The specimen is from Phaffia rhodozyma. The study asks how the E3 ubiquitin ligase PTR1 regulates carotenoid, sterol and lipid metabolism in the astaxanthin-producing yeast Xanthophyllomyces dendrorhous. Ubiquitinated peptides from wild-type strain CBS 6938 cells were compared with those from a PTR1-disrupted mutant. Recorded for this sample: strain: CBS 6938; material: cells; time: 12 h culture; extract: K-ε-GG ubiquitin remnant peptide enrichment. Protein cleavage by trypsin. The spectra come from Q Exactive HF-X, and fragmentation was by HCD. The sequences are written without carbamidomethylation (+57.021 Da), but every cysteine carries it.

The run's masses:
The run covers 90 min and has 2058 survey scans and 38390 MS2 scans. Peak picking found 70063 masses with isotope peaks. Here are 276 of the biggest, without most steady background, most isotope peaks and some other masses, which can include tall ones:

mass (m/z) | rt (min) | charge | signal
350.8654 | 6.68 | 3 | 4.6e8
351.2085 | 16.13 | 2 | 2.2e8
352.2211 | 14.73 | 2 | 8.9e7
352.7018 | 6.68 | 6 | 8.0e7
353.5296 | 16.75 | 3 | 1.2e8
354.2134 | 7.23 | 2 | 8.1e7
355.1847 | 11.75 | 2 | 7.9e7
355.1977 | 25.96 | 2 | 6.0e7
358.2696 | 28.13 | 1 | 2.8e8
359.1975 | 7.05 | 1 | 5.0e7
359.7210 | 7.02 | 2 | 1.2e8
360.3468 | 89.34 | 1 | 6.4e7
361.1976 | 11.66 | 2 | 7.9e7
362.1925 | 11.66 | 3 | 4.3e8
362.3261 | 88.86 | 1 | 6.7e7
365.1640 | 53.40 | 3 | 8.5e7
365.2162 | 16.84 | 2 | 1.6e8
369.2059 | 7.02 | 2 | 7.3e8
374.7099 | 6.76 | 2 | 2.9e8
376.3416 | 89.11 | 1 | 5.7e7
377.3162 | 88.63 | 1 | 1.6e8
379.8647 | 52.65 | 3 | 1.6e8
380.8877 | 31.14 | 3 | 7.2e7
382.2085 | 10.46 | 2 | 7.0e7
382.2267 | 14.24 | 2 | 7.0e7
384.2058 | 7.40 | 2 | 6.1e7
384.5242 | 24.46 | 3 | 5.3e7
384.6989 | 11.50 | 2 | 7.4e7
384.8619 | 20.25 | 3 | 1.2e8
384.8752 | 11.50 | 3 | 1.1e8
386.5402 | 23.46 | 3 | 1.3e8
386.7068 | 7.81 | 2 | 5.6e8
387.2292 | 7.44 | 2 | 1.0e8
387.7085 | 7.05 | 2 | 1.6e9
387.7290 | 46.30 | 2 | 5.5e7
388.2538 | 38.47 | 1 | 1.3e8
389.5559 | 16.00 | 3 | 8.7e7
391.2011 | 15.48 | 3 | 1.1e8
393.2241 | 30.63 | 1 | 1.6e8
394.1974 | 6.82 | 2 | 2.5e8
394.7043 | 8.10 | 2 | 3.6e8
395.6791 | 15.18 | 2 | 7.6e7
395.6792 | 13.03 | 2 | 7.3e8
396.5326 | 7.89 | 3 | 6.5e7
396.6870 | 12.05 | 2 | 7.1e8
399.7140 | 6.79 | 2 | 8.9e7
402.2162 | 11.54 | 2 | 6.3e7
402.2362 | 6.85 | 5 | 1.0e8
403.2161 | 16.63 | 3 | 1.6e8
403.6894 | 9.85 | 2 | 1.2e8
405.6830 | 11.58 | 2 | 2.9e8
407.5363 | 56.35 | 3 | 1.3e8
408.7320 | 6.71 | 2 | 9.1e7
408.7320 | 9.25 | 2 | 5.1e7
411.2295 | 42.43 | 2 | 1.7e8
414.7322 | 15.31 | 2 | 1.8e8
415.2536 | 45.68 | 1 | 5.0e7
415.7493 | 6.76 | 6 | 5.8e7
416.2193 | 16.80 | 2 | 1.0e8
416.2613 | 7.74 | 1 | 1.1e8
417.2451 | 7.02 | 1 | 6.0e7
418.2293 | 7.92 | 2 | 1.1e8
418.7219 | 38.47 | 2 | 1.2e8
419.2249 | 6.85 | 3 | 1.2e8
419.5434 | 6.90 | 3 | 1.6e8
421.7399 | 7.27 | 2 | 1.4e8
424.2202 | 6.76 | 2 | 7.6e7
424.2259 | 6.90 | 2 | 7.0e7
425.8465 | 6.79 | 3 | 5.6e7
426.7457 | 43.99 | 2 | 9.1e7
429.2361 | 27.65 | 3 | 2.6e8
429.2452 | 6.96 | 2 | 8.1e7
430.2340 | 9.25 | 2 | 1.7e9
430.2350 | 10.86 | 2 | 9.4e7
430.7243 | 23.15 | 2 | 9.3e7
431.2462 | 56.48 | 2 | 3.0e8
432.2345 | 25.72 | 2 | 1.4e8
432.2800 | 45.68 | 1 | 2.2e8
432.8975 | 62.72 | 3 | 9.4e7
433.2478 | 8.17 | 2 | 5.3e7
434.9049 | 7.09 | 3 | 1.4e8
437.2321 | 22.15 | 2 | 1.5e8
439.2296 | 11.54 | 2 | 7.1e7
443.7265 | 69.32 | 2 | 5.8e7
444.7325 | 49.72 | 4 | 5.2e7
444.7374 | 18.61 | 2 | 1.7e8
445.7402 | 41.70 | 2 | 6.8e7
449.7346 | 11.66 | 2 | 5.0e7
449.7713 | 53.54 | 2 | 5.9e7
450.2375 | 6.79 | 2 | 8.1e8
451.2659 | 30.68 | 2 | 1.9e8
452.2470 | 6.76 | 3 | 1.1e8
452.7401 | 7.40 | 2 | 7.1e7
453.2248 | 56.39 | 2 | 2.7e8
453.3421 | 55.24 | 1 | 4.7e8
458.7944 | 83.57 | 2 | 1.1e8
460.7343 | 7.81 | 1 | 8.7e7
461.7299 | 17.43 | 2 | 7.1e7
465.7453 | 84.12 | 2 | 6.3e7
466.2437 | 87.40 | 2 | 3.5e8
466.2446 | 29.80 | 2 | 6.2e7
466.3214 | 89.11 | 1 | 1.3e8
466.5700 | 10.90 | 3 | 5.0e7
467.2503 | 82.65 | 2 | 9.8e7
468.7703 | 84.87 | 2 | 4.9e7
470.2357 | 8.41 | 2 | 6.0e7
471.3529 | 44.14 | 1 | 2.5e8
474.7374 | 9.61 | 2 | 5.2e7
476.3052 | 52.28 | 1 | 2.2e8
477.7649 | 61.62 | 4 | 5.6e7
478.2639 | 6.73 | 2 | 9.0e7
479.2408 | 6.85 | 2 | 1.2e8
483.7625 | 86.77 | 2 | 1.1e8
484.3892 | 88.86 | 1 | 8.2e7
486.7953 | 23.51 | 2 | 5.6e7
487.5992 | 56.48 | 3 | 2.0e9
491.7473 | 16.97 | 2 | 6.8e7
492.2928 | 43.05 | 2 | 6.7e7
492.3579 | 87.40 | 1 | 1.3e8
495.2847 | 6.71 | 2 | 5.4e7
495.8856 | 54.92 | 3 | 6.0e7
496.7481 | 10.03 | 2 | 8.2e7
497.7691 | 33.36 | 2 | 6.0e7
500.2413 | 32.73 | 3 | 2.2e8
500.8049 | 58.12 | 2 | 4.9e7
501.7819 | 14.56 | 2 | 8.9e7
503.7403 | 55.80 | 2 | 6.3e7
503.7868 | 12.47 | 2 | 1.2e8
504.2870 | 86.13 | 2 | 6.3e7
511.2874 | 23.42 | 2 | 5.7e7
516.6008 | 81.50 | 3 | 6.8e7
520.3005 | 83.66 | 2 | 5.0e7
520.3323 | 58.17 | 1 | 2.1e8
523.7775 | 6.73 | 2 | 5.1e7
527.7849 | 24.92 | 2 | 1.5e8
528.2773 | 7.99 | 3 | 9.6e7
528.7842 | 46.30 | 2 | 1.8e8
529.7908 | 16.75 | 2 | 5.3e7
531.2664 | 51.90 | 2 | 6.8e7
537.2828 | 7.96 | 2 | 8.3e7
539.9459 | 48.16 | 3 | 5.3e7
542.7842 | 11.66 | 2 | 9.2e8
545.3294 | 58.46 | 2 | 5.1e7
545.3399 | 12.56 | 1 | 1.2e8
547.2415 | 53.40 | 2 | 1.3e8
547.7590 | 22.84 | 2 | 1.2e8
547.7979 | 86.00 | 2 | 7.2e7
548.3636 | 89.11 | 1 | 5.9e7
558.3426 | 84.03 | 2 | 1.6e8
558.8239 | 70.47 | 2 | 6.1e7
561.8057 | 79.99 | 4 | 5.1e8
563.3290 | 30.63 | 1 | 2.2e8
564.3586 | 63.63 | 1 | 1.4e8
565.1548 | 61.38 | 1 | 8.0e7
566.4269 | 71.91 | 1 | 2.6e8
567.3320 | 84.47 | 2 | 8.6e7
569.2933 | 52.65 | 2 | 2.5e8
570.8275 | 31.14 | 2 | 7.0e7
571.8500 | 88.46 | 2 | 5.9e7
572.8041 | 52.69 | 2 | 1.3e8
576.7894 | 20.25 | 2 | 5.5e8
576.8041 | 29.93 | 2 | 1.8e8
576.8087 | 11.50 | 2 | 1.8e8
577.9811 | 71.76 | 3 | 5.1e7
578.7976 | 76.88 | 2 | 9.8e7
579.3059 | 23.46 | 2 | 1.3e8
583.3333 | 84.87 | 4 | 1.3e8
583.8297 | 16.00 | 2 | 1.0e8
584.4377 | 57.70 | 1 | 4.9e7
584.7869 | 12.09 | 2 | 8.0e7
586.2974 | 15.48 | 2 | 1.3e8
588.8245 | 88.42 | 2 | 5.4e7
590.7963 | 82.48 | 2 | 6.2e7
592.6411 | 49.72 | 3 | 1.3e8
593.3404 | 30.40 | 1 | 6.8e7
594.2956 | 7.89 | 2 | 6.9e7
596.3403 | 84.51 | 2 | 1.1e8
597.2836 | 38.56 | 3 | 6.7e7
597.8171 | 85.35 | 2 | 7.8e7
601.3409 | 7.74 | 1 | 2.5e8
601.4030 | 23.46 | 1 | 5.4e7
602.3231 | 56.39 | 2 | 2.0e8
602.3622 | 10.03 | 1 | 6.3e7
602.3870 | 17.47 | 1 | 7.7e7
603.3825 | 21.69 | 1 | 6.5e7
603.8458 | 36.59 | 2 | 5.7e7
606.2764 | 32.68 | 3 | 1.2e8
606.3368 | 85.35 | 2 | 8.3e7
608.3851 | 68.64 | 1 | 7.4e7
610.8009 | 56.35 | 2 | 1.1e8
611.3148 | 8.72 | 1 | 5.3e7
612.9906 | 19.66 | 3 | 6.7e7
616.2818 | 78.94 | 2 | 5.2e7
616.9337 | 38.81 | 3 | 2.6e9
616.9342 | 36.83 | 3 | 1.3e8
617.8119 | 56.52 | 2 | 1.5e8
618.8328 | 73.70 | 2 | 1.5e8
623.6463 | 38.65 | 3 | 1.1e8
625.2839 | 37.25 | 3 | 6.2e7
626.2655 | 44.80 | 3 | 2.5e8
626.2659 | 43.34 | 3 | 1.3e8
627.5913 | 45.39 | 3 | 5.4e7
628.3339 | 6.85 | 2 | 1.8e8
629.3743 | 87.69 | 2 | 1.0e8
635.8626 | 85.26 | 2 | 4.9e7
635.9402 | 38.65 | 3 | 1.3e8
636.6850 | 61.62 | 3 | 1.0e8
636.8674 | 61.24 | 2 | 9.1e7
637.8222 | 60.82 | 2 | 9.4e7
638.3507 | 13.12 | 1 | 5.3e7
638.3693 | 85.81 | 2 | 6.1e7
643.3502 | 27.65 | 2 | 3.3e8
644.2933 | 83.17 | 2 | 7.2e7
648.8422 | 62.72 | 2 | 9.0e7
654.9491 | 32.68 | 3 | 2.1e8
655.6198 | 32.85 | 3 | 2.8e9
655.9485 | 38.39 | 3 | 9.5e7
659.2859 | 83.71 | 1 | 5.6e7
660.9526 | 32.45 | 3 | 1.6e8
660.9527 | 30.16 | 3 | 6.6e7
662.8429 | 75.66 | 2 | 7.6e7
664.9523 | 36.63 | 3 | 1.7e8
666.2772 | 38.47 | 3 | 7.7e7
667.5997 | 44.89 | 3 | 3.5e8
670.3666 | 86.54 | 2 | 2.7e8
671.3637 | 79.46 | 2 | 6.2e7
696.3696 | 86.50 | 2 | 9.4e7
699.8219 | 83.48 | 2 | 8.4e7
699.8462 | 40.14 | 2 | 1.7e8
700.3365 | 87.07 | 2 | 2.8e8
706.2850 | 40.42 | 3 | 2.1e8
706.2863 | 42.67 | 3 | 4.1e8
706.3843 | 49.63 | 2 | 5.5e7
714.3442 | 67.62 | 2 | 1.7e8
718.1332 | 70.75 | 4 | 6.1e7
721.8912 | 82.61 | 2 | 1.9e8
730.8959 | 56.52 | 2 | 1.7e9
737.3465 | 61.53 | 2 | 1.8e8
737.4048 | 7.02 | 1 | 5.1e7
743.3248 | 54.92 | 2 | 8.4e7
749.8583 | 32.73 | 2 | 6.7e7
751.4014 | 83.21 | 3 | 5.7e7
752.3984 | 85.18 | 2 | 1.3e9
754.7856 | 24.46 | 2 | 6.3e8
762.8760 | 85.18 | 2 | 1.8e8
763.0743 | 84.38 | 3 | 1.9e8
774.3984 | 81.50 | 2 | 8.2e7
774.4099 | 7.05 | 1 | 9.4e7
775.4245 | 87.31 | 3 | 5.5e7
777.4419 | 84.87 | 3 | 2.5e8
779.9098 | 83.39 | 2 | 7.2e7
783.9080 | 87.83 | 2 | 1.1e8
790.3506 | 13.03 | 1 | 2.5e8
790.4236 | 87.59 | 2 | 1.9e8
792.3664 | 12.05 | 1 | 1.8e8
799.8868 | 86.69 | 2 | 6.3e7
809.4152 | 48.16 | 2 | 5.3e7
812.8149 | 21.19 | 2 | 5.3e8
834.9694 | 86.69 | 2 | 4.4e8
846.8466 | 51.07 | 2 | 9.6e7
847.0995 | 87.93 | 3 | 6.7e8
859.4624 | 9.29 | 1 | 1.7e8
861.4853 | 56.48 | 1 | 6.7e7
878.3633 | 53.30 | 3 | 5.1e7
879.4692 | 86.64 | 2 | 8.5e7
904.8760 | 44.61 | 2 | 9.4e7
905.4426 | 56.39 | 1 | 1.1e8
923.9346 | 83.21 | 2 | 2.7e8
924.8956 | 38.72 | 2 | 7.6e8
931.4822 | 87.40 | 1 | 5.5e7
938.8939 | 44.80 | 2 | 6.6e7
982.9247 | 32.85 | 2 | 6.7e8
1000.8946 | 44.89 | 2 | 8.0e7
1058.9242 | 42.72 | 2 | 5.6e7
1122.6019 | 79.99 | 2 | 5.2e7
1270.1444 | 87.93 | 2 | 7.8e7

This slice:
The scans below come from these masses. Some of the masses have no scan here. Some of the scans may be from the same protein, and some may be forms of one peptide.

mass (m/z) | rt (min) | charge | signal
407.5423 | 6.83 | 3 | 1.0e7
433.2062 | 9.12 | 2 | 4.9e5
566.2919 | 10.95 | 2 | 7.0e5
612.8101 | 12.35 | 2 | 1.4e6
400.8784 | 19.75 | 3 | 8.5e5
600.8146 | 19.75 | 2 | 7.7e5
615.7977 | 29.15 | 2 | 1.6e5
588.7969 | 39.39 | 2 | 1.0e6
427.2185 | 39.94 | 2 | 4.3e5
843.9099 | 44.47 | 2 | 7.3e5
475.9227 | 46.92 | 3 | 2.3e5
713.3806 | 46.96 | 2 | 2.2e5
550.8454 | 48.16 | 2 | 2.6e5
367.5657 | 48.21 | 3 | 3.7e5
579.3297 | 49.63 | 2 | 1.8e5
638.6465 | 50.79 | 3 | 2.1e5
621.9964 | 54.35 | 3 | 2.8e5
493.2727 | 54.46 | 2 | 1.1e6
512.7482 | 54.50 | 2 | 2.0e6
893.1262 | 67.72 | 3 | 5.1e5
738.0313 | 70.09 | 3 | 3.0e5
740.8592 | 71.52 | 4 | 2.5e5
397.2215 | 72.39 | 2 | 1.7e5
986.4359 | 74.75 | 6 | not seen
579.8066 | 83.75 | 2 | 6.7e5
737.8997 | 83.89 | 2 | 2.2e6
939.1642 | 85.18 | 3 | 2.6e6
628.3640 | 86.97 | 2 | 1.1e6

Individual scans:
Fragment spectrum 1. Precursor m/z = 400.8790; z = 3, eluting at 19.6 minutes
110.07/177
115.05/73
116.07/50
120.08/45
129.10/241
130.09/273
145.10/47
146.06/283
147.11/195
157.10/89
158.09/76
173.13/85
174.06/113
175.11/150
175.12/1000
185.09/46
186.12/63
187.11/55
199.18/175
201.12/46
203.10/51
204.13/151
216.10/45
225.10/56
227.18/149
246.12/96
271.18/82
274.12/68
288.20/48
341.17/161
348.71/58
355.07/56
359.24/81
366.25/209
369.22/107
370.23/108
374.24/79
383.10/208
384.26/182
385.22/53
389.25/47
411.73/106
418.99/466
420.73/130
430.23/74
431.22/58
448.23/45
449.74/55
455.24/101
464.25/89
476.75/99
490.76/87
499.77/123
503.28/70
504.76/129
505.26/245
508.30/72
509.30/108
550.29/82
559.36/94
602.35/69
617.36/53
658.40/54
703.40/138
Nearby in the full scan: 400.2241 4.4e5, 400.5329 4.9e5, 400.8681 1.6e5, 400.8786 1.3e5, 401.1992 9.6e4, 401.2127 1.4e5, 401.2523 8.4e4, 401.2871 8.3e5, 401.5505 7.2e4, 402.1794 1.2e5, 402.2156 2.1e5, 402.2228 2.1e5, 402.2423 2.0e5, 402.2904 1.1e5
Peptide matches:
1) TTASHTVEGLGK [99%]
Protein: Nadh-ubiquinone oxidoreductase (A0A0F7SS26, Phaffia rhodozyma)
Explained peaks:
immonium H: 110.07
y1-H2O: 129.10
y1-NH3: 130.09
y1: 147.11
a2: 175.11
b2-H2O: 185.09
y2-H2O: 186.12
y2-NH3: 187.11
b2: 203.10
y2: 204.13
y4: 374.24
y8-H2O++: 411.73
y8++: 420.73
y9-H2O++: 455.24
y9++: 464.25
y10-H2O++: 490.76
y10++: 499.77
y5: 503.28
y11++: 550.29
y6: 602.35
y7: 703.40

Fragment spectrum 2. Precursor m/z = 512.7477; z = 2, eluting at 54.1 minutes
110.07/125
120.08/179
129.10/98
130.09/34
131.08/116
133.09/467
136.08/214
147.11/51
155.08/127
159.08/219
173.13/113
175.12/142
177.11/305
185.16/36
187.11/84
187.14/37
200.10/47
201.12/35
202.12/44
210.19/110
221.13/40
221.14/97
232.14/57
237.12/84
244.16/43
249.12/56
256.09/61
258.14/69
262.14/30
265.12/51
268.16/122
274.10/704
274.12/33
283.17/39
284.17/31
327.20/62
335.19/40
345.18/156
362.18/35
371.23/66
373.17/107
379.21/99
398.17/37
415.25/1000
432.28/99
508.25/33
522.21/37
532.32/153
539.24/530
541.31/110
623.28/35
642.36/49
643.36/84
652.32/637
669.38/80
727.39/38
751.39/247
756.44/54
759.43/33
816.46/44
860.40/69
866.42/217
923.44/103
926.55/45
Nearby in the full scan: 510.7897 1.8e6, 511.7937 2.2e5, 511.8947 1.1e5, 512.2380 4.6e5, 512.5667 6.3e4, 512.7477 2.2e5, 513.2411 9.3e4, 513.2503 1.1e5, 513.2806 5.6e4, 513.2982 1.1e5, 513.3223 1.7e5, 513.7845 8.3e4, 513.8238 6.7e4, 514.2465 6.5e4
Peptide matches:
1) TGDVICFGR [99%]
Protein: NADH:flavin oxidoreductase/12-oxophytodienoate reductase (A0A0F7SNM4, Phaffia rhodozyma)
Explained peaks:
immonium F: 120.08
a2: 131.08
b2: 159.08
y1: 175.12
y2: 232.14
b3-H2O: 256.09
b3: 274.10
internal-IC: 274.12
a4: 345.18
y3-NH3: 362.18
b4: 373.17
y3: 379.21
y4-NH3: 522.21
y4: 539.24
y5: 652.32
y6: 751.39
y7: 866.42
y8: 923.44

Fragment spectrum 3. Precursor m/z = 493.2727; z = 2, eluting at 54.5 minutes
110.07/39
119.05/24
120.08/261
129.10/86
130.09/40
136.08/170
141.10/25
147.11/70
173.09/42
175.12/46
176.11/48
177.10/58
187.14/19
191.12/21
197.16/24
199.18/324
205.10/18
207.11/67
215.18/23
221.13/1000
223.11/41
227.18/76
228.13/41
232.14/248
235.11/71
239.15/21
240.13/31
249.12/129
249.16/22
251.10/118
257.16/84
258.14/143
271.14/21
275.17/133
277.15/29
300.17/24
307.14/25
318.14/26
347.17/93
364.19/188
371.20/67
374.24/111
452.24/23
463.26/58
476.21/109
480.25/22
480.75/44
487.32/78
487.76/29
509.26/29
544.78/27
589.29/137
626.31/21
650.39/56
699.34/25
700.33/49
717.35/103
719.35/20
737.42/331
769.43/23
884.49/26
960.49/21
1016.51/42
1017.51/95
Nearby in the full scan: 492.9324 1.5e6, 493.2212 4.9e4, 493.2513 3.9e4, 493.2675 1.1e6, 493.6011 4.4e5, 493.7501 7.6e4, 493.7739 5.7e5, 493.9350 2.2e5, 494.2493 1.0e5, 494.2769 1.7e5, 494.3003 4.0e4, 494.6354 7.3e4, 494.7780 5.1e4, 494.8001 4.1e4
Peptide matches:
1) TFSYLVQK [99%]
Protein: NADH:flavin oxidoreductase/12-oxophytodienoate reductase (A0A0F7SNM4, Phaffia rhodozyma)
Explained peaks:
immonium F: 120.08
y1-H2O: 129.10
y1-NH3: 130.09
immonium Y: 136.08
y1: 147.11
internal-FS-CO: 207.11
a2: 221.13
internal-SY-CO: 223.11
internal-VQ: 228.13
internal-FS: 235.11
b2: 249.12
internal-YL-CO: 249.16
internal-SY: 251.10
y2-H2O: 257.16
y2-NH3: 258.14
y2: 275.17
internal-YL: 277.15
b3-H2O: 318.14
internal-SYL: 364.19
y3: 374.24
internal-SYLV: 463.26
y4: 487.32
y5: 650.39
y6: 737.42
y7: 884.49

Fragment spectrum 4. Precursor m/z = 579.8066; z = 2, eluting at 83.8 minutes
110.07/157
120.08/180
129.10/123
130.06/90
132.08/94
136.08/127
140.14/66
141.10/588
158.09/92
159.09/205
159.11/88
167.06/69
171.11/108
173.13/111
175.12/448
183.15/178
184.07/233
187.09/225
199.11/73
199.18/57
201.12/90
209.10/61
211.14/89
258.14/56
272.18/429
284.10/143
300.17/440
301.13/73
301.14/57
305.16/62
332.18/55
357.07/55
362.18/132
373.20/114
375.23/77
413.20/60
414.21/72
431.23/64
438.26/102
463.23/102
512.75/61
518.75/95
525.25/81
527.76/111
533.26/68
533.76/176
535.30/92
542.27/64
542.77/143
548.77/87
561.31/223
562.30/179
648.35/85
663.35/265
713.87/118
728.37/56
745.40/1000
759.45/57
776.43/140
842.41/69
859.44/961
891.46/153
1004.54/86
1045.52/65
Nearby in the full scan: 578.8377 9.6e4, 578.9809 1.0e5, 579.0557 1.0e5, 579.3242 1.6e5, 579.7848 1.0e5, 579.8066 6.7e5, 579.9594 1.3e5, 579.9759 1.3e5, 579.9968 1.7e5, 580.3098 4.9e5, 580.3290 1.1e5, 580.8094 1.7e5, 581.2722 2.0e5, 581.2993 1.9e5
Peptide matches:
1) LWNPSWSLR [99%]
Protein: Histidinol-phosphatase (A0A0F7SQB2, Phaffia rhodozyma)
Explained peaks:
y1-NH3: 158.09
immonium W: 159.09
internal-SL-CO: 173.13
y1: 175.12
internal-SL: 201.12
a2: 272.18
b2: 300.17
internal-WN: 301.13
y6++: 373.20
y3: 375.23
b3: 414.21
y4: 561.31
y5: 648.35
y6-NH3: 728.37
y6: 745.40
y7-NH3: 842.41
y7: 859.44
y8: 1045.52

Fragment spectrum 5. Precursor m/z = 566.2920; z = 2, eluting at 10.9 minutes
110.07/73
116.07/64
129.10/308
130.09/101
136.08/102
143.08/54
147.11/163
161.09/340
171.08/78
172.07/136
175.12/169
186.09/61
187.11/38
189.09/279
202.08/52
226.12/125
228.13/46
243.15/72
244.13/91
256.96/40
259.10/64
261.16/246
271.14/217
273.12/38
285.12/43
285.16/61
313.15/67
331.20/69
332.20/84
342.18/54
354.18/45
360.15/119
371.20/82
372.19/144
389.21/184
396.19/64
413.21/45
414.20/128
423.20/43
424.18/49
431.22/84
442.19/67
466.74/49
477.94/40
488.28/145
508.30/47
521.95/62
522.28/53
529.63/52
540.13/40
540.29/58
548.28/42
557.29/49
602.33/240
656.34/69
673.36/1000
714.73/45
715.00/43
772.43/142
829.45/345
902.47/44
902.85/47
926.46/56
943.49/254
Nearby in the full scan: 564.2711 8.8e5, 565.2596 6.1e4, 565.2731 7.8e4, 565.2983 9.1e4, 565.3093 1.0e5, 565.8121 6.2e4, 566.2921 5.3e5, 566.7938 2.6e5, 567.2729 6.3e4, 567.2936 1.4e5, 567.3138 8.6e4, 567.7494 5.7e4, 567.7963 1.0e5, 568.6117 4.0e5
Peptide matches:
1) TSNGVANVQNK [99%]
Protein: Helix-loop-helix dna-binding domain-containing protein (A0A0F7SPX3, Phaffia rhodozyma)
Explained peaks:
y1-H2O: 129.10
y1-NH3: 130.09
y1: 147.11
a2: 161.09
b2-H2O: 171.08
internal-NG: 172.07
internal-AN: 186.09
b2: 189.09
internal-SN: 202.08
internal-VQ: 228.13
y2-H2O: 243.15
y2-NH3: 244.13
internal-SNG: 259.10
y2: 261.16
internal-NGV: 271.14
b3-H2O: 285.12
internal-VAN: 285.16
internal-NVQ: 342.18
b4: 360.15
y3-H2O: 371.20
y3-NH3: 372.19
y3: 389.21
internal-ANVQ: 413.21
b5-NH3: 442.19
y4: 488.28
precursor-H2O++: 557.29
y5: 602.33
y6-NH3: 656.34
y6: 673.36
y7: 772.43
y8: 829.45
y9-NH3: 926.46
y9: 943.49

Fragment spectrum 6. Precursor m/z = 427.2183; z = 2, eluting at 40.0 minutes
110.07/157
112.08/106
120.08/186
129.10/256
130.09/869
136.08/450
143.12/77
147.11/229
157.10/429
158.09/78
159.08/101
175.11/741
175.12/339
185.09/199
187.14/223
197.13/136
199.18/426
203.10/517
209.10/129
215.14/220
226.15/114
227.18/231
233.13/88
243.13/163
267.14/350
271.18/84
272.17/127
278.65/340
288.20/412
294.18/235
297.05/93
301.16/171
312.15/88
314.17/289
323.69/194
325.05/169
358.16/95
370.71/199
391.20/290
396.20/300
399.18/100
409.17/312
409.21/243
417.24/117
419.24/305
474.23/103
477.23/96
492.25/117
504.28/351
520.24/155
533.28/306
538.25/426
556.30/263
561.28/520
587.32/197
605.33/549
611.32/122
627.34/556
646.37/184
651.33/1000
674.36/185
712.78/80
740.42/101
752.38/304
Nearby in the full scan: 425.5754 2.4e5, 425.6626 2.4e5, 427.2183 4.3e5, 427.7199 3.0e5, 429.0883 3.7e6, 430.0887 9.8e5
Peptide matches:
1) LEAYETK [30%]
2) something else [70%]
Protein: Uncharacterized protein (A0A0F7SFS0, Phaffia rhodozyma), if the peptide is right
Explained peaks:
y1-H2O: 129.10
y1-NH3: 130.09
immonium Y: 136.08
y1: 147.11
a2: 215.14
b2: 243.13
b3: 314.17
b4: 477.23

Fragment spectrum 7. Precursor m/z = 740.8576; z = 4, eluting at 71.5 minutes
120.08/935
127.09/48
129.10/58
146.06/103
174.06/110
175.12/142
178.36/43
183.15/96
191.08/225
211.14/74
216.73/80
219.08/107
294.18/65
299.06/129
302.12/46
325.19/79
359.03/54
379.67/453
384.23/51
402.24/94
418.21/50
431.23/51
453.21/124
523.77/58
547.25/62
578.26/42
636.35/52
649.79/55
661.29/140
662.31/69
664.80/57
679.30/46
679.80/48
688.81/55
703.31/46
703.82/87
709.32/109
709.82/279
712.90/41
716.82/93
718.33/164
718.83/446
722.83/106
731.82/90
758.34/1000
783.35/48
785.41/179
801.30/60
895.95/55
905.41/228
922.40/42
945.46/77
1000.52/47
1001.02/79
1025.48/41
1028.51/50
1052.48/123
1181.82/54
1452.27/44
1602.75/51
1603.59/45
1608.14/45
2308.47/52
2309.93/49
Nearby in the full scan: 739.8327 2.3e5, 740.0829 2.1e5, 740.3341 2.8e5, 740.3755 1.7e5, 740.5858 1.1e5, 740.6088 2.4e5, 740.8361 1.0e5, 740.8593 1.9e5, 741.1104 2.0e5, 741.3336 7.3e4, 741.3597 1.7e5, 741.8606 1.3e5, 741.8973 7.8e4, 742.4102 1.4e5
Peptide matches: unidentified

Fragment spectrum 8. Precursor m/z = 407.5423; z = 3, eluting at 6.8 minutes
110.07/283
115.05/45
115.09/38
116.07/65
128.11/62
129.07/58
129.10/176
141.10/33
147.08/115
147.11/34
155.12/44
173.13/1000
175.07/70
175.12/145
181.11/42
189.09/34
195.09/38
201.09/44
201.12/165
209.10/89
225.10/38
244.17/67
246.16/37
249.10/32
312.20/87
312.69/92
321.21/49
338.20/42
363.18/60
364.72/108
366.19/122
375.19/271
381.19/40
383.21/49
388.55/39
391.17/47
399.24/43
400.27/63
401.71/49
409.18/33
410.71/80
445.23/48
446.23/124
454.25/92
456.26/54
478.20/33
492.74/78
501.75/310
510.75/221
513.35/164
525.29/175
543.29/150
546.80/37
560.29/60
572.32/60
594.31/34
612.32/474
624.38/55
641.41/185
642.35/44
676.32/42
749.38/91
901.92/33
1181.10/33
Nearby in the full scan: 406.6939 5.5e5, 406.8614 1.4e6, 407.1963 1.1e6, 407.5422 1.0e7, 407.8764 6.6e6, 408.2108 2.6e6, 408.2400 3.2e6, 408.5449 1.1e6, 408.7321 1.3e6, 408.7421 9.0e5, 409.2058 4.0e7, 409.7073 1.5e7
Peptide matches:
1) TVEAAHSAAHAR [99%]
Protein: Nuclear pore complex, Nup160 component (A0A0F7SPK8, Phaffia rhodozyma)
Explained peaks:
immonium H: 110.07
a2: 173.13
y1: 175.12
internal-AH-CO: 181.11
internal-EA: 201.09
b2: 201.12
internal-AH: 209.10
internal-HS: 225.10
y2: 246.16
y3-NH3: 366.19
y7++: 375.19
y3: 383.21
y8-H2O++: 401.71
internal-EAAH: 409.18
y8++: 410.71
y9++: 446.23
y4: 454.25
y10-H2O++: 501.75
y10++: 510.75
y5: 525.29
y11++: 560.29
y6-H2O: 594.31
y6: 612.32
y7: 749.38

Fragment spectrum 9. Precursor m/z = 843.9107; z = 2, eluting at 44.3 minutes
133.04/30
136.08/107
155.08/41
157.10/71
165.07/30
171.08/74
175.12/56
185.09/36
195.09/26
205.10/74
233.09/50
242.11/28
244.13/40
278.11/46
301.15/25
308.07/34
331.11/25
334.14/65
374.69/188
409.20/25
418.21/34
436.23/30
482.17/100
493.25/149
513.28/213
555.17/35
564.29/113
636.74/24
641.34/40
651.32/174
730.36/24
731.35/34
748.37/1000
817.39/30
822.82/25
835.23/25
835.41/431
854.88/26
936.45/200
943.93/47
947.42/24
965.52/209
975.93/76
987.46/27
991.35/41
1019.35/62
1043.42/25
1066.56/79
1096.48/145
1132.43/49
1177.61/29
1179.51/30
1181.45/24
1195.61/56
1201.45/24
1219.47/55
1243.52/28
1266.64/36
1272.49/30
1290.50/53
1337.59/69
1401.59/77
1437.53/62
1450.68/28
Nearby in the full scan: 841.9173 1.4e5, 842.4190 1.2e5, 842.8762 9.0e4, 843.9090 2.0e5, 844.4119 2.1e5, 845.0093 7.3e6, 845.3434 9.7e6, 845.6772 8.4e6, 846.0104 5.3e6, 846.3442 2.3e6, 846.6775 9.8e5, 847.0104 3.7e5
Peptide matches:
1) TMSTAETPNLQPGPSR [99%]
Protein: Transcription initiation factor TFIID subunit 10 (A0A0F7SV20, Phaffia rhodozyma)
Explained peaks:
y1: 175.12
a2: 205.10
b2: 233.09
internal-GPS: 242.11
y5: 513.28
y6: 641.34
y9: 965.52
y10: 1066.56
y11: 1195.61
y12: 1266.64

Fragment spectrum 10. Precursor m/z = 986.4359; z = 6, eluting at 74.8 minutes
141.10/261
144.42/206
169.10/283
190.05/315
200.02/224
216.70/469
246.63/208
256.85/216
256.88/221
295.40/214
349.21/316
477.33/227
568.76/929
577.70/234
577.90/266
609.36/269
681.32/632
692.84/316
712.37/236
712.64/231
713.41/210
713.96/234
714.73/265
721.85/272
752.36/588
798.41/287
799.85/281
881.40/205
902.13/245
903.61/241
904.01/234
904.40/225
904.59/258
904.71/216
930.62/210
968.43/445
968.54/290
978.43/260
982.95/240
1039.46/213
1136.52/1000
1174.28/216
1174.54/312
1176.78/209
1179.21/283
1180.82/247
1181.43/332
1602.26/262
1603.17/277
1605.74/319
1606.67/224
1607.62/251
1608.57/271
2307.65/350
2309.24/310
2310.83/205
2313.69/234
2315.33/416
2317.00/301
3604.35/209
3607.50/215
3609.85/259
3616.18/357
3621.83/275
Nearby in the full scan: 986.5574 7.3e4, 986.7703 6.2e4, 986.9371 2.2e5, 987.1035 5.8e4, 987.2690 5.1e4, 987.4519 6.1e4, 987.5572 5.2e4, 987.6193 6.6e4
Peptide matches: no confident match

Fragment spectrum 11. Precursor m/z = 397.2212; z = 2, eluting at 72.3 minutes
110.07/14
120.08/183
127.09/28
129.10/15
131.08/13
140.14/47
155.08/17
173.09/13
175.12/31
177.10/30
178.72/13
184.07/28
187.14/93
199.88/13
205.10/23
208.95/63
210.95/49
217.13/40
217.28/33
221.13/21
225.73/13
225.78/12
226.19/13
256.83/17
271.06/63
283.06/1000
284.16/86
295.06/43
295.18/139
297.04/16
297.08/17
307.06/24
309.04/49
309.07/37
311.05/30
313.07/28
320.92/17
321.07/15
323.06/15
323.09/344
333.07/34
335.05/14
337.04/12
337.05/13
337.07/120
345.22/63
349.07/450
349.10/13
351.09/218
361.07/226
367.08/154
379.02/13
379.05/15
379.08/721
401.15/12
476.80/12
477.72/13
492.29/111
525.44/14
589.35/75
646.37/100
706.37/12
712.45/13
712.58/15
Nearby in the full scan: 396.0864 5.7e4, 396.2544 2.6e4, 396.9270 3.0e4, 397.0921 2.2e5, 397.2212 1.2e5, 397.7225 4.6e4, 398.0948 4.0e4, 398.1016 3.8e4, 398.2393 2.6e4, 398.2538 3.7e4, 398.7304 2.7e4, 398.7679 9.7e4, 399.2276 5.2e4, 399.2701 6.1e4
Peptide matches:
1) FGPFGIR [90%]
Protein: Arginase deacetylase (A0A0F7SKD8, Phaffia rhodozyma)
Explained peaks:
immonium F: 120.08
y1: 175.12
a2: 177.10
b2: 205.10
y5++: 295.18
y3: 345.22
y4: 492.29
y5: 589.35
y6: 646.37

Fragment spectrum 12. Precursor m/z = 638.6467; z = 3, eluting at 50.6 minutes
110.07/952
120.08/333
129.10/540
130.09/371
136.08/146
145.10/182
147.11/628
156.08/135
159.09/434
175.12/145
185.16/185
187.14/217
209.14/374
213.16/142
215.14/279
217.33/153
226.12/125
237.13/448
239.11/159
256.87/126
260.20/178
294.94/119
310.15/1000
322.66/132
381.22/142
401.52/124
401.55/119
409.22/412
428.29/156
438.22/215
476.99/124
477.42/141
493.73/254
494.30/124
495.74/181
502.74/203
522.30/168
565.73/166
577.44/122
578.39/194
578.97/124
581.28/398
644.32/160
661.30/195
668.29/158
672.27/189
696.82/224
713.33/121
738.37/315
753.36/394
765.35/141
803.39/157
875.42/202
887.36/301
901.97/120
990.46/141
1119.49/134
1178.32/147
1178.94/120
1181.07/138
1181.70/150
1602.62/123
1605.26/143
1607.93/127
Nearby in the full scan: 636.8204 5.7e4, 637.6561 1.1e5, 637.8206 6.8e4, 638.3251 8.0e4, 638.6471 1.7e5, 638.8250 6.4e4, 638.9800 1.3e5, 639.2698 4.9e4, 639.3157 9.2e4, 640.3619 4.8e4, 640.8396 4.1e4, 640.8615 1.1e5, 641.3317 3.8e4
Peptide matches:
1) TAHVLATTDEHDESFLK [99%]
Protein: O-fucosyltransferase family protein (A0A0F7ST57, Phaffia rhodozyma)
Explained peaks:
immonium H: 110.07
immonium F: 120.08
y1-H2O: 129.10
y1-NH3: 130.09
a2: 145.10
y1: 147.11
internal-VL-CO: 185.16
internal-HV-CO: 209.14
internal-VL: 213.16
internal-HV: 237.13
y2: 260.20
b3: 310.15
a4: 381.22
b4: 409.22
y7++: 438.22
y8-H2O++: 493.73
y4: 494.30
y8++: 502.74
b5: 522.30
y15+++: 581.28
y11++: 661.30
y12++: 696.82
y6: 738.37
y13++: 753.36
y7: 875.42
y9: 1119.49

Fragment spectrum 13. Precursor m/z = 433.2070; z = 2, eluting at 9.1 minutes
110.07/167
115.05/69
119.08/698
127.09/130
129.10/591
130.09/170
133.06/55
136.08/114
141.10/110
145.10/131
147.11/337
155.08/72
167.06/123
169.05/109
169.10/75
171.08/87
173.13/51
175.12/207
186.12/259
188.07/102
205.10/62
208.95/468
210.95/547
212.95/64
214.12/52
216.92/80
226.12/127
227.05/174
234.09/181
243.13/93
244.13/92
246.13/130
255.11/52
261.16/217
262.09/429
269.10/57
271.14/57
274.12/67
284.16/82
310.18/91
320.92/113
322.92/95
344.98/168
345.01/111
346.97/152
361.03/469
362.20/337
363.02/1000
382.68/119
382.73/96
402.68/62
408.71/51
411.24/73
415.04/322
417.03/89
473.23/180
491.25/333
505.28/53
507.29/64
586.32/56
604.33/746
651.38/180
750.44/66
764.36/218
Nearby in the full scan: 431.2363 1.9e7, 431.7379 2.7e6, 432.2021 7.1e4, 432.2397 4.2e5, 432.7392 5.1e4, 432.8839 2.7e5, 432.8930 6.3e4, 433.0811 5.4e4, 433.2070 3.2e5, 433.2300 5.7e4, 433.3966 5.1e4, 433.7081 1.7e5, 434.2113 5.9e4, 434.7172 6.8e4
Peptide matches:
1) TCLETNK [99%]
Protein: Histidinol-phosphatase (A0A0F7SQB2, Phaffia rhodozyma)
Explained peaks:
y1-H2O: 129.10
y1-NH3: 130.09
y1: 147.11
a2: 234.09
y2-NH3: 244.13
y4++: 246.13
y2: 261.16
b2: 262.09
y3: 362.20
y6++: 382.68
y4-H2O: 473.23
y4: 491.25
y5-H2O: 586.32
y5: 604.33
y6: 764.36

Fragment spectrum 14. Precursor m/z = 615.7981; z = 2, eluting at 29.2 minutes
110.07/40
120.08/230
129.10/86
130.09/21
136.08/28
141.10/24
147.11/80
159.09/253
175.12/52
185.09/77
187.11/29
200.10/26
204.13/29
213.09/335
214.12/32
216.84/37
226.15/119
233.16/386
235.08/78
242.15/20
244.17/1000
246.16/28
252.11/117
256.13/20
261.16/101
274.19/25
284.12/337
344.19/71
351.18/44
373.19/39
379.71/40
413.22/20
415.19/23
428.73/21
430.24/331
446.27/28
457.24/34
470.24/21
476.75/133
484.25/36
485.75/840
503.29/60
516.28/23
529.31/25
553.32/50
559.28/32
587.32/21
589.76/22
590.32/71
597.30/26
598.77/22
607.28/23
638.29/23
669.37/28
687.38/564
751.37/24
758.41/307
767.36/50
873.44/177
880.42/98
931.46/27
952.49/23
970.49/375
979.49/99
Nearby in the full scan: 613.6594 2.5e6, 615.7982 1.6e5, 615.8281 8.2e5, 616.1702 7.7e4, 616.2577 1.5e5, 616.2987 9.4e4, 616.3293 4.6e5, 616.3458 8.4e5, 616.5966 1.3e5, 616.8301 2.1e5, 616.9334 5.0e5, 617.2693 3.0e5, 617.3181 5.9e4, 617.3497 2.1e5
Peptide matches:
1) NHVELNAYDR [60%]
2) something else [40%]
Protein: NADH:flavin oxidoreductase/12-oxophytodienoate reductase (A0A0F7SNM4, Phaffia rhodozyma), if the peptide is right
Explained peaks:
immonium H: 110.07
immonium Y: 136.08
y1: 175.12
b2-NH3: 235.08
b2: 252.11
b3: 351.18
precursor-NH3++: 607.28
y5: 638.29
y6: 751.37
y7: 880.42
y8: 979.49

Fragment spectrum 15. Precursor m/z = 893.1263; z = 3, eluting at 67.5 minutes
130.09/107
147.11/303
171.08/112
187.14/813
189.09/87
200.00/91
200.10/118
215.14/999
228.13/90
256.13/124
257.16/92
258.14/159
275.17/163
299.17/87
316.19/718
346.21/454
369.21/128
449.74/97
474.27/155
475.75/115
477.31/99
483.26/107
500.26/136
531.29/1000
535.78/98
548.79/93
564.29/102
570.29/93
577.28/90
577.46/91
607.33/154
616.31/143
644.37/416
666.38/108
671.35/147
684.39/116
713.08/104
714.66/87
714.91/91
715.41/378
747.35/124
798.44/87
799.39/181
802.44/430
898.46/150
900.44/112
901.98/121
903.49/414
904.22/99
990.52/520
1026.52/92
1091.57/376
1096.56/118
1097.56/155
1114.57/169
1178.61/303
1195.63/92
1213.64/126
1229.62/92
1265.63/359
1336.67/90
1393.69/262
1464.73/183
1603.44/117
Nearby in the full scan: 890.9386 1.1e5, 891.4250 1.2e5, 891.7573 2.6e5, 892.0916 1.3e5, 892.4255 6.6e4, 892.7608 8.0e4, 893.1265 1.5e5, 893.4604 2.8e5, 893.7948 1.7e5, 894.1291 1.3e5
Peptide matches:
1) TITPSALNSTQVAGASSTSTSALGQAQK [99%]
Protein: Transcription initiation factor TFIID subunit 10 (A0A0F7SV20, Phaffia rhodozyma)
Explained peaks:
y1-NH3: 130.09
y1: 147.11
internal-ST-H2O: 171.08
a2: 187.14
internal-ST: 189.09
internal-QA: 200.10
b2: 215.14
internal-LN: 228.13
internal-PSA: 256.13
y2-H2O: 257.16
y2-NH3: 258.14
y2: 275.17
internal-ALN: 299.17
b3: 316.19
y3: 346.21
internal-PSAL: 369.21
y4: 474.27
internal-PSALN: 483.26
y5: 531.29
internal-PSALNS: 570.29
y6: 644.37
b7-H2O: 666.38
b7: 684.39
y7: 715.41
b8: 798.44
y8: 802.44
y9: 903.49
y10: 990.52
y11: 1091.57
b11-H2O: 1096.56
b11-H2O iso1: 1097.56
b11: 1114.57
y12: 1178.61
b12-H2O: 1195.63
b12: 1213.64
y13: 1265.63
y14: 1336.67
y15: 1393.69
y16: 1464.73

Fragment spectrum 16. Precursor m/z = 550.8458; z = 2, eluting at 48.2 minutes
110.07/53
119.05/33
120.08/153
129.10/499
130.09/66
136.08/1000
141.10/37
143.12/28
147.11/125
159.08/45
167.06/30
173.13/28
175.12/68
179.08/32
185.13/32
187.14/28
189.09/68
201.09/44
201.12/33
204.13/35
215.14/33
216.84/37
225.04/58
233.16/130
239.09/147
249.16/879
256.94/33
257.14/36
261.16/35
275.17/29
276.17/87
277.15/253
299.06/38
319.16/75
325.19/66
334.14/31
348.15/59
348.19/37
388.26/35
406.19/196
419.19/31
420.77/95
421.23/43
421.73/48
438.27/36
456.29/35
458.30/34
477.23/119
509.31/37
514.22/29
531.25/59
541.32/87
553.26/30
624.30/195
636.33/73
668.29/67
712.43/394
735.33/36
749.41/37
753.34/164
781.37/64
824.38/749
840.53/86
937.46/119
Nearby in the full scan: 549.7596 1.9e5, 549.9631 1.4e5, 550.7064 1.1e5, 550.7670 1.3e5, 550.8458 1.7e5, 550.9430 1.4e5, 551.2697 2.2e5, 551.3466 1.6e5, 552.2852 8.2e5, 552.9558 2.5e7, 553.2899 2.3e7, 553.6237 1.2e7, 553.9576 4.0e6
Peptide matches:
1) LFKPVQLAGK [99%]
Protein: NADH:flavin oxidoreductase/12-oxophytodienoate reductase (A0A0F7SNM4, Phaffia rhodozyma)
Explained peaks:
immonium F: 120.08
y1-H2O: 129.10
y1-NH3: 130.09
y1: 147.11
y2: 204.13
a2: 233.16
b2: 261.16
y3: 275.17
y4: 388.26
y8++: 420.77
y7: 712.43
y8: 840.53
Likely co-fragmented peptide: YLAEFASGDK (2+), giving b2 277.15, y3 319.16, b3 348.19, y4 406.19, b4 477.23, b5 624.30, y7 753.34, y8 824.38, y9 937.46

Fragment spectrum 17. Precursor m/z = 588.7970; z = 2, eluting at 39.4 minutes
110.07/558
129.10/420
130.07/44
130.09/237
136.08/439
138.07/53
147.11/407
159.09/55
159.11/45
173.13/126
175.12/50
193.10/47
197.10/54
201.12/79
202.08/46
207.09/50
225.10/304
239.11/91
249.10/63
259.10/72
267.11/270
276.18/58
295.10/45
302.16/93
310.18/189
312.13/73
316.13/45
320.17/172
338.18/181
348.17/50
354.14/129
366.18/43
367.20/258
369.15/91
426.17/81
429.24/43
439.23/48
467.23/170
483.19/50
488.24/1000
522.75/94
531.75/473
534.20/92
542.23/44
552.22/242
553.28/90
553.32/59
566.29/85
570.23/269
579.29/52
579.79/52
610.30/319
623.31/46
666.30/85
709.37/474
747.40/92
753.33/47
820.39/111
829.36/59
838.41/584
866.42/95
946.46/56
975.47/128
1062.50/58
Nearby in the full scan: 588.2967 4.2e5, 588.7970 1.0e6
Peptide matches: no peptide assigned

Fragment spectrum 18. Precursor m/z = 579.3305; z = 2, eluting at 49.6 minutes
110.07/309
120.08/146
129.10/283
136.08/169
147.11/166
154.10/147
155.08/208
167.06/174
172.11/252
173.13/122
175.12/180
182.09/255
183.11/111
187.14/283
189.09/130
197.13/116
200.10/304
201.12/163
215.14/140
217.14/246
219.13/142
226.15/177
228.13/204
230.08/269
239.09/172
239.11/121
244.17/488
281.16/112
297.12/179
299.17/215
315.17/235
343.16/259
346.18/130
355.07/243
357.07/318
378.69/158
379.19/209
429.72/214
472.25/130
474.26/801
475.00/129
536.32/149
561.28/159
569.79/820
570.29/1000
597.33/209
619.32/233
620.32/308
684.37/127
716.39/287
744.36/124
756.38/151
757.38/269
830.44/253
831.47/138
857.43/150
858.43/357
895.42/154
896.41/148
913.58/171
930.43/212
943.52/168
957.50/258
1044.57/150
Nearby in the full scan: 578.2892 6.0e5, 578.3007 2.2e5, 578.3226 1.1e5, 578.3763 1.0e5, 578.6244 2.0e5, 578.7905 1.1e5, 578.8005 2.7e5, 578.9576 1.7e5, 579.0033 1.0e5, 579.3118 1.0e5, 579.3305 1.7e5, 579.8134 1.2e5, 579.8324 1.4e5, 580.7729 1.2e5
Peptide matches:
1) ITLSNTGPNLK [75%]
2) LTLSGDVPTVR [15%]
Protein: Dolichyl-diphosphooligosaccharide--protein glycosyltransferase subunit 1 (A0A0F7SS82, Phaffia rhodozyma), if the peptide is right
Explained peaks under the best match:
y1-H2O: 129.10
y1: 147.11
a2: 187.14
b2-H2O: 197.13
b2: 215.14
y8: 830.44
y9: 943.52
y10: 1044.57

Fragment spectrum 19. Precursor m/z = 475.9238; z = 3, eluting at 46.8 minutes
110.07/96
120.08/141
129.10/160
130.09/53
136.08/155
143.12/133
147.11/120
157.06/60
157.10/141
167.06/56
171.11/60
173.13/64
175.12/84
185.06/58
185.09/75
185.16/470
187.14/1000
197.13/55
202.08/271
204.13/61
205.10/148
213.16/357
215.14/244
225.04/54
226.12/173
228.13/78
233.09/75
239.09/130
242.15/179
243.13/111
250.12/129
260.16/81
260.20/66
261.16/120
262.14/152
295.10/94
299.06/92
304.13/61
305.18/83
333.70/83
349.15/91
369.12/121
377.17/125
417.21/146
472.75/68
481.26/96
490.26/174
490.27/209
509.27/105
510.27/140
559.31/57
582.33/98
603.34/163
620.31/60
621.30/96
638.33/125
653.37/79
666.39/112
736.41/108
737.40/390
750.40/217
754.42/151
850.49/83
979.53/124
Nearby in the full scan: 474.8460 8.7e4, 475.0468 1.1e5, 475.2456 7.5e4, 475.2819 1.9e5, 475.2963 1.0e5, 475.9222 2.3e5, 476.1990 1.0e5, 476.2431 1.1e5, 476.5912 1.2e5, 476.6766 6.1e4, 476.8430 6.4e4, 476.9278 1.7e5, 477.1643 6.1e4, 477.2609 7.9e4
Peptide matches:
1) TLTMPQTAGLQHK [99%]
Protein: protein-tyrosine-phosphatase (A0A0F7SQY7, Phaffia rhodozyma)
Explained peaks:
immonium H: 110.07
y1-H2O: 129.10
y1-NH3: 130.09
y1: 147.11
a2: 187.14
b2-H2O: 197.13
b2: 215.14
internal-AGL: 242.15
y9-H2O++: 481.26
y9++: 490.27
y5: 582.33
y6: 653.37
y7-H2O: 736.41
y7: 754.42
y9: 979.53
Likely co-fragmented peptide: SNFIIDDK (2+), giving b2 202.08, y2 262.14, b3 349.15, y3 377.17, y5 603.34, y6 750.40

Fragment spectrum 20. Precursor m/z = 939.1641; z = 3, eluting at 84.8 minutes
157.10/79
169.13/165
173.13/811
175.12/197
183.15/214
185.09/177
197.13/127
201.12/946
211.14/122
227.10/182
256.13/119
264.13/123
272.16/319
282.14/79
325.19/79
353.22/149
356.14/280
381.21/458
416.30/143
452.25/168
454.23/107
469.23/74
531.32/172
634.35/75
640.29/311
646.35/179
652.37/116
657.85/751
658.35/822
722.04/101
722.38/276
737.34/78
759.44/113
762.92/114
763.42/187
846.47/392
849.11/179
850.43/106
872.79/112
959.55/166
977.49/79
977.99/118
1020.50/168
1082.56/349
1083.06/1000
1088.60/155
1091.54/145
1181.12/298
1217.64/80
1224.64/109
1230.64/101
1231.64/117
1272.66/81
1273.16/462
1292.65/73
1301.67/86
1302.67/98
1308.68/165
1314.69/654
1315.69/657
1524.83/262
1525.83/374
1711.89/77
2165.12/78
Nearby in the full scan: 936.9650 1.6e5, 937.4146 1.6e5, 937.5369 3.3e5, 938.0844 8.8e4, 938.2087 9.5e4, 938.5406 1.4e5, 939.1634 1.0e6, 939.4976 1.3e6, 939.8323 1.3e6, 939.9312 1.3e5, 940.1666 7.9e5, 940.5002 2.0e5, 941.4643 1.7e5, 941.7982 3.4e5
Peptide matches:
1) TVAPSPVPINEGEPLPEELSIDDIKR [99%]
Protein: NADH:flavin oxidoreductase/12-oxophytodienoate reductase (A0A0F7SNM4, Phaffia rhodozyma)
Explained peaks:
internal-PS-CO: 157.10
internal-PV-CO: 169.13
a2: 173.13
y1: 175.12
internal-PI-CO: 183.15
internal-PS: 185.09
internal-PV: 197.13
b2: 201.12
internal-PI: 211.14
internal-EP: 227.10
internal-APS: 256.13
internal-PSP-H2O: 264.13
b3: 272.16
internal-PSP: 282.14
internal-PIN: 325.19
internal-PEE: 356.14
internal-PSPV: 381.21
y3: 416.30
internal-PINE: 454.23
internal-LPEE: 469.23
y4: 531.32
b7-H2O: 634.35
internal-PINEGE: 640.29
y5: 646.35
b7: 652.37
y11++: 657.85
y11++ iso1: 658.35
y6: 759.44
y13++: 762.92
y13++ iso1: 763.42
y7: 846.47
y8: 959.55
y17++: 977.49
y17++ iso1: 977.99
y19++: 1082.56
y9: 1088.60
y10: 1217.64
y23++: 1272.66
y11: 1314.69
y11 iso1: 1315.69
y13: 1524.83
y13 iso1: 1525.83

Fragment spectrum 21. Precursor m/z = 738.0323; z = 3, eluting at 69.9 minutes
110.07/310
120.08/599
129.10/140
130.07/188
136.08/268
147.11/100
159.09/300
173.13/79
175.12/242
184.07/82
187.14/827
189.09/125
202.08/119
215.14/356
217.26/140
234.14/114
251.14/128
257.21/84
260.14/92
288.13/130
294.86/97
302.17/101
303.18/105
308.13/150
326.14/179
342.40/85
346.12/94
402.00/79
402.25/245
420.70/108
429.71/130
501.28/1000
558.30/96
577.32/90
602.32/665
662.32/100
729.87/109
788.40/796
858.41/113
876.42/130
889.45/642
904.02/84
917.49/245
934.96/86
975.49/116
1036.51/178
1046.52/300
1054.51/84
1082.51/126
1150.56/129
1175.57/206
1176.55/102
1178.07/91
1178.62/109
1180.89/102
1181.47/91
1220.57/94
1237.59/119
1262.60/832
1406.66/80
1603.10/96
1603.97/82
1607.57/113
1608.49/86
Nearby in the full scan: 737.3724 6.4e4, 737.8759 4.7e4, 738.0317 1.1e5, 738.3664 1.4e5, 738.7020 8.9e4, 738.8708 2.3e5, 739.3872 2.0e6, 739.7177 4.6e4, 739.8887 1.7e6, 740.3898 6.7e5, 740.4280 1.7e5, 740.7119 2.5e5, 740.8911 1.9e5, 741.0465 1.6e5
Peptide matches:
1) TSHPPGPTTVSNFTWTPTQR [99%]
Protein: Uncharacterized protein (A0A0F7SPE0, Phaffia rhodozyma)
Explained peaks:
immonium H: 110.07
immonium F: 120.08
immonium W: 159.09
y1: 175.12
internal-SN-H2O: 184.07
b2: 189.09
internal-SN: 202.08
y4++: 251.14
internal-TW-CO: 260.14
internal-TW: 288.13
internal-TTV: 302.17
y2: 303.18
b3-H2O: 308.13
b3: 326.14
b9-H2O++: 429.71
y4: 501.28
y5: 602.32
b13++: 662.32
y6: 788.40
b9-H2O: 858.41
b9: 876.42
y7: 889.45
y17-H2O++: 934.96
b10: 975.49
y8: 1036.51
y9: 1150.56
b12: 1176.55
y10-NH3: 1220.57
y10: 1237.59
b14-H2O: 1406.66

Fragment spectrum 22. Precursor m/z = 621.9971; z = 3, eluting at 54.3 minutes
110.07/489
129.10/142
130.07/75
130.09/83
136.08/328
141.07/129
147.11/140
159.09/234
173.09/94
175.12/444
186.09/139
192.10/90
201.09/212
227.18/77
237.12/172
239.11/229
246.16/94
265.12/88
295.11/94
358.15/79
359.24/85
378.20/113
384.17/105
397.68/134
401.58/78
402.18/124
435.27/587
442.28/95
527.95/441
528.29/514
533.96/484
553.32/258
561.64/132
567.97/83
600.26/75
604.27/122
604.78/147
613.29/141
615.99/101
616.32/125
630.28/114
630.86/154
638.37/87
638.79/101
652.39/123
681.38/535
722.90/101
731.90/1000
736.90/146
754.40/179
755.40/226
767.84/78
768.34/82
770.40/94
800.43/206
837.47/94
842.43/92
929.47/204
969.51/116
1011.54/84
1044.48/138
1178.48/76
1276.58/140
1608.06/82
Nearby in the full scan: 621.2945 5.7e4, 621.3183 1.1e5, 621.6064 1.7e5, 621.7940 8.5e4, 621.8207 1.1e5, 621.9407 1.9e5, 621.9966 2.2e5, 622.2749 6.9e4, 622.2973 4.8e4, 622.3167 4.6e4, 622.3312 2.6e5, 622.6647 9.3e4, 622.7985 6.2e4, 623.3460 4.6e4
Peptide matches:
1) YTHTTYLDTLGRPAVR [99%]
Protein: Dolichyl-diphosphooligosaccharide--protein glycosyltransferase subunit 1 (A0A0F7SS82, Phaffia rhodozyma)
Explained peaks:
immonium H: 110.07
immonium Y: 136.08
y1: 175.12
a2: 237.12
internal-TH: 239.11
b2: 265.12
internal-TYL: 378.20
b6++: 384.17
b3: 402.18
y8++: 435.27
y4: 442.28
y14+++: 533.96
b5: 604.27
precursor-H2O+++: 615.99
precursor-NH3+++: 616.32
y11++: 630.86
y6-NH3: 638.37
y12++: 681.38
y13-H2O++: 722.90
y13++: 731.90
y14++: 800.43

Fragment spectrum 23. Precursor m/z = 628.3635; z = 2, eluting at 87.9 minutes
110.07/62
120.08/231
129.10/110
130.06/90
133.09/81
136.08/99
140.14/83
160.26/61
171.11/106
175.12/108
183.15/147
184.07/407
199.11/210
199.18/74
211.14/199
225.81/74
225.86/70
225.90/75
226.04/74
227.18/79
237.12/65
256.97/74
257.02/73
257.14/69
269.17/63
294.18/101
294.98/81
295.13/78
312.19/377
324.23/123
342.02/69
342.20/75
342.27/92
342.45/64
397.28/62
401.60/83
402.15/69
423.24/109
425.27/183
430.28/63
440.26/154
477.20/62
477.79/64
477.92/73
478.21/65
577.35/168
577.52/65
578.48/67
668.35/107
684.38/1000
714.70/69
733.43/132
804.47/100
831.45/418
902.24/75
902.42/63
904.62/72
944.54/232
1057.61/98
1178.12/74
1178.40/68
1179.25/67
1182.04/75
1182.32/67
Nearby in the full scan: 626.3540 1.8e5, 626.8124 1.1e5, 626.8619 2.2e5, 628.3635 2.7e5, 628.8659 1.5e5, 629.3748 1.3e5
Peptide matches:
1) TPILFPFPPAR [99%]
Protein: O-fucosyltransferase family protein (A0A0F7ST57, Phaffia rhodozyma)
Explained peaks:
immonium F: 120.08
a2: 171.11
y1: 175.12
internal-PI-CO: 183.15
b2: 199.11
internal-IL-CO: 199.18
internal-PI: 211.14
internal-IL: 227.18
b3-H2O: 294.18
b3: 312.19
internal-PIL: 324.23
a4: 397.28
y4-NH3: 423.24
b4: 425.27
y4: 440.26
y6: 684.38
y7: 831.45
y8: 944.54
y9: 1057.61

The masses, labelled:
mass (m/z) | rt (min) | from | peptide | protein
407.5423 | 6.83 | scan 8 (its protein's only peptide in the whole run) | TVEAAHSAAHAR | Nuclear pore complex, Nup160 component (A0A0F7SPK8) (rests on one peptide)
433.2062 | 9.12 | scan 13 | TCLETNK | Histidinol-phosphatase (A0A0F7SQB2)
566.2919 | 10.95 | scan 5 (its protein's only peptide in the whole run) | TSNGVANVQNK | Helix-loop-helix dna-binding domain-containing protein (A0A0F7SPX3) (rests on one peptide)
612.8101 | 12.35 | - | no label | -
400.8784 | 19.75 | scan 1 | TTASHTVEGLGK | Nadh-ubiquinone oxidoreductase (A0A0F7SS26)
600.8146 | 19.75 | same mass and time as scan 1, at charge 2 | TTASHTVEGLGK | Nadh-ubiquinone oxidoreductase (A0A0F7SS26)
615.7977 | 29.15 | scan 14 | NHVELNAYDR (uncertain) | NADH:flavin oxidoreductase/12-oxophytodienoate reductase (A0A0F7SNM4), if the peptide is right
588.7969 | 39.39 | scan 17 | no label | -
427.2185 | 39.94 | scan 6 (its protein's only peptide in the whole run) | LEAYETK (only a guess) | Uncharacterized protein (A0A0F7SFS0), if the peptide is right (rests on one peptide)
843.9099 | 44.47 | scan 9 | TMSTAETPNLQPGPSR | Transcription initiation factor TFIID subunit 10 (A0A0F7SV20)
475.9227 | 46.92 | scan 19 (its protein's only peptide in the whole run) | TLTMPQTAGLQHK | protein-tyrosine-phosphatase (A0A0F7SQY7) (rests on one peptide)
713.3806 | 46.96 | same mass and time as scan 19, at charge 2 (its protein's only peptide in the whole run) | TLTMPQTAGLQHK | protein-tyrosine-phosphatase (A0A0F7SQY7) (rests on one peptide)
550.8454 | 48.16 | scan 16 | LFKPVQLAGK | NADH:flavin oxidoreductase/12-oxophytodienoate reductase (A0A0F7SNM4)
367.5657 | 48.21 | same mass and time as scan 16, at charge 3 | LFKPVQLAGK | NADH:flavin oxidoreductase/12-oxophytodienoate reductase (A0A0F7SNM4)
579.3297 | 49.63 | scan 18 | ITLSNTGPNLK (uncertain) | Dolichyl-diphosphooligosaccharide--protein glycosyltransferase subunit 1 (A0A0F7SS82), if the peptide is right
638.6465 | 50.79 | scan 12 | TAHVLATTDEHDESFLK | O-fucosyltransferase family protein (A0A0F7ST57)
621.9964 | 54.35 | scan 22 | YTHTTYLDTLGRPAVR | Dolichyl-diphosphooligosaccharide--protein glycosyltransferase subunit 1 (A0A0F7SS82)
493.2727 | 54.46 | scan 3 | TFSYLVQK | NADH:flavin oxidoreductase/12-oxophytodienoate reductase (A0A0F7SNM4)
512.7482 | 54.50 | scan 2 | TGDVICFGR | NADH:flavin oxidoreductase/12-oxophytodienoate reductase (A0A0F7SNM4)
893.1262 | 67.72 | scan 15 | TITPSALNSTQVAGASSTSTSALGQAQK | Transcription initiation factor TFIID subunit 10 (A0A0F7SV20)
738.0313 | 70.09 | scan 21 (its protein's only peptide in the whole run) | TSHPPGPTTVSNFTWTPTQR | Uncharacterized protein (A0A0F7SPE0) (rests on one peptide)
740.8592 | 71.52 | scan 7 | no label | -
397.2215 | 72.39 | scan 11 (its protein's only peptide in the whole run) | FGPFGIR | Arginase deacetylase (A0A0F7SKD8) (rests on one peptide)
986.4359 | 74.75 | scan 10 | no label | -
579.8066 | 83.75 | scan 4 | LWNPSWSLR | Histidinol-phosphatase (A0A0F7SQB2)
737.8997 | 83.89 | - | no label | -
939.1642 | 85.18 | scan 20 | TVAPSPVPINEGEPLPEELSIDDIKR | NADH:flavin oxidoreductase/12-oxophytodienoate reductase (A0A0F7SNM4)
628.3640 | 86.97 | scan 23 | TPILFPFPPAR | O-fucosyltransferase family protein (A0A0F7ST57)

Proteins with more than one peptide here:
- Scans 2, 3, 16 and 20: 4 peptides of NADH:flavin oxidoreductase/12-oxophytodienoate reductase (A0A0F7SNM4, Phaffia rhodozyma). These scans cover residues 29-38, 145-170, 263-270 and 359-367 of its 418 residues. Scan 14 may belong here too.
- Scans 4 and 13: 2 peptides of Histidinol-phosphatase (A0A0F7SQB2, Phaffia rhodozyma). These scans cover residues 189-197 and 338-344 of its 348 residues.
- Scans 9 and 15: 2 peptides of Transcription initiation factor TFIID subunit 10 (A0A0F7SV20, Phaffia rhodozyma). These scans cover residues 34-77 of its 199 residues.
- Scans 12 and 23: 2 peptides of O-fucosyltransferase family protein (A0A0F7ST57, Phaffia rhodozyma). These scans cover residues 129-139 and 436-452 of its 530 residues.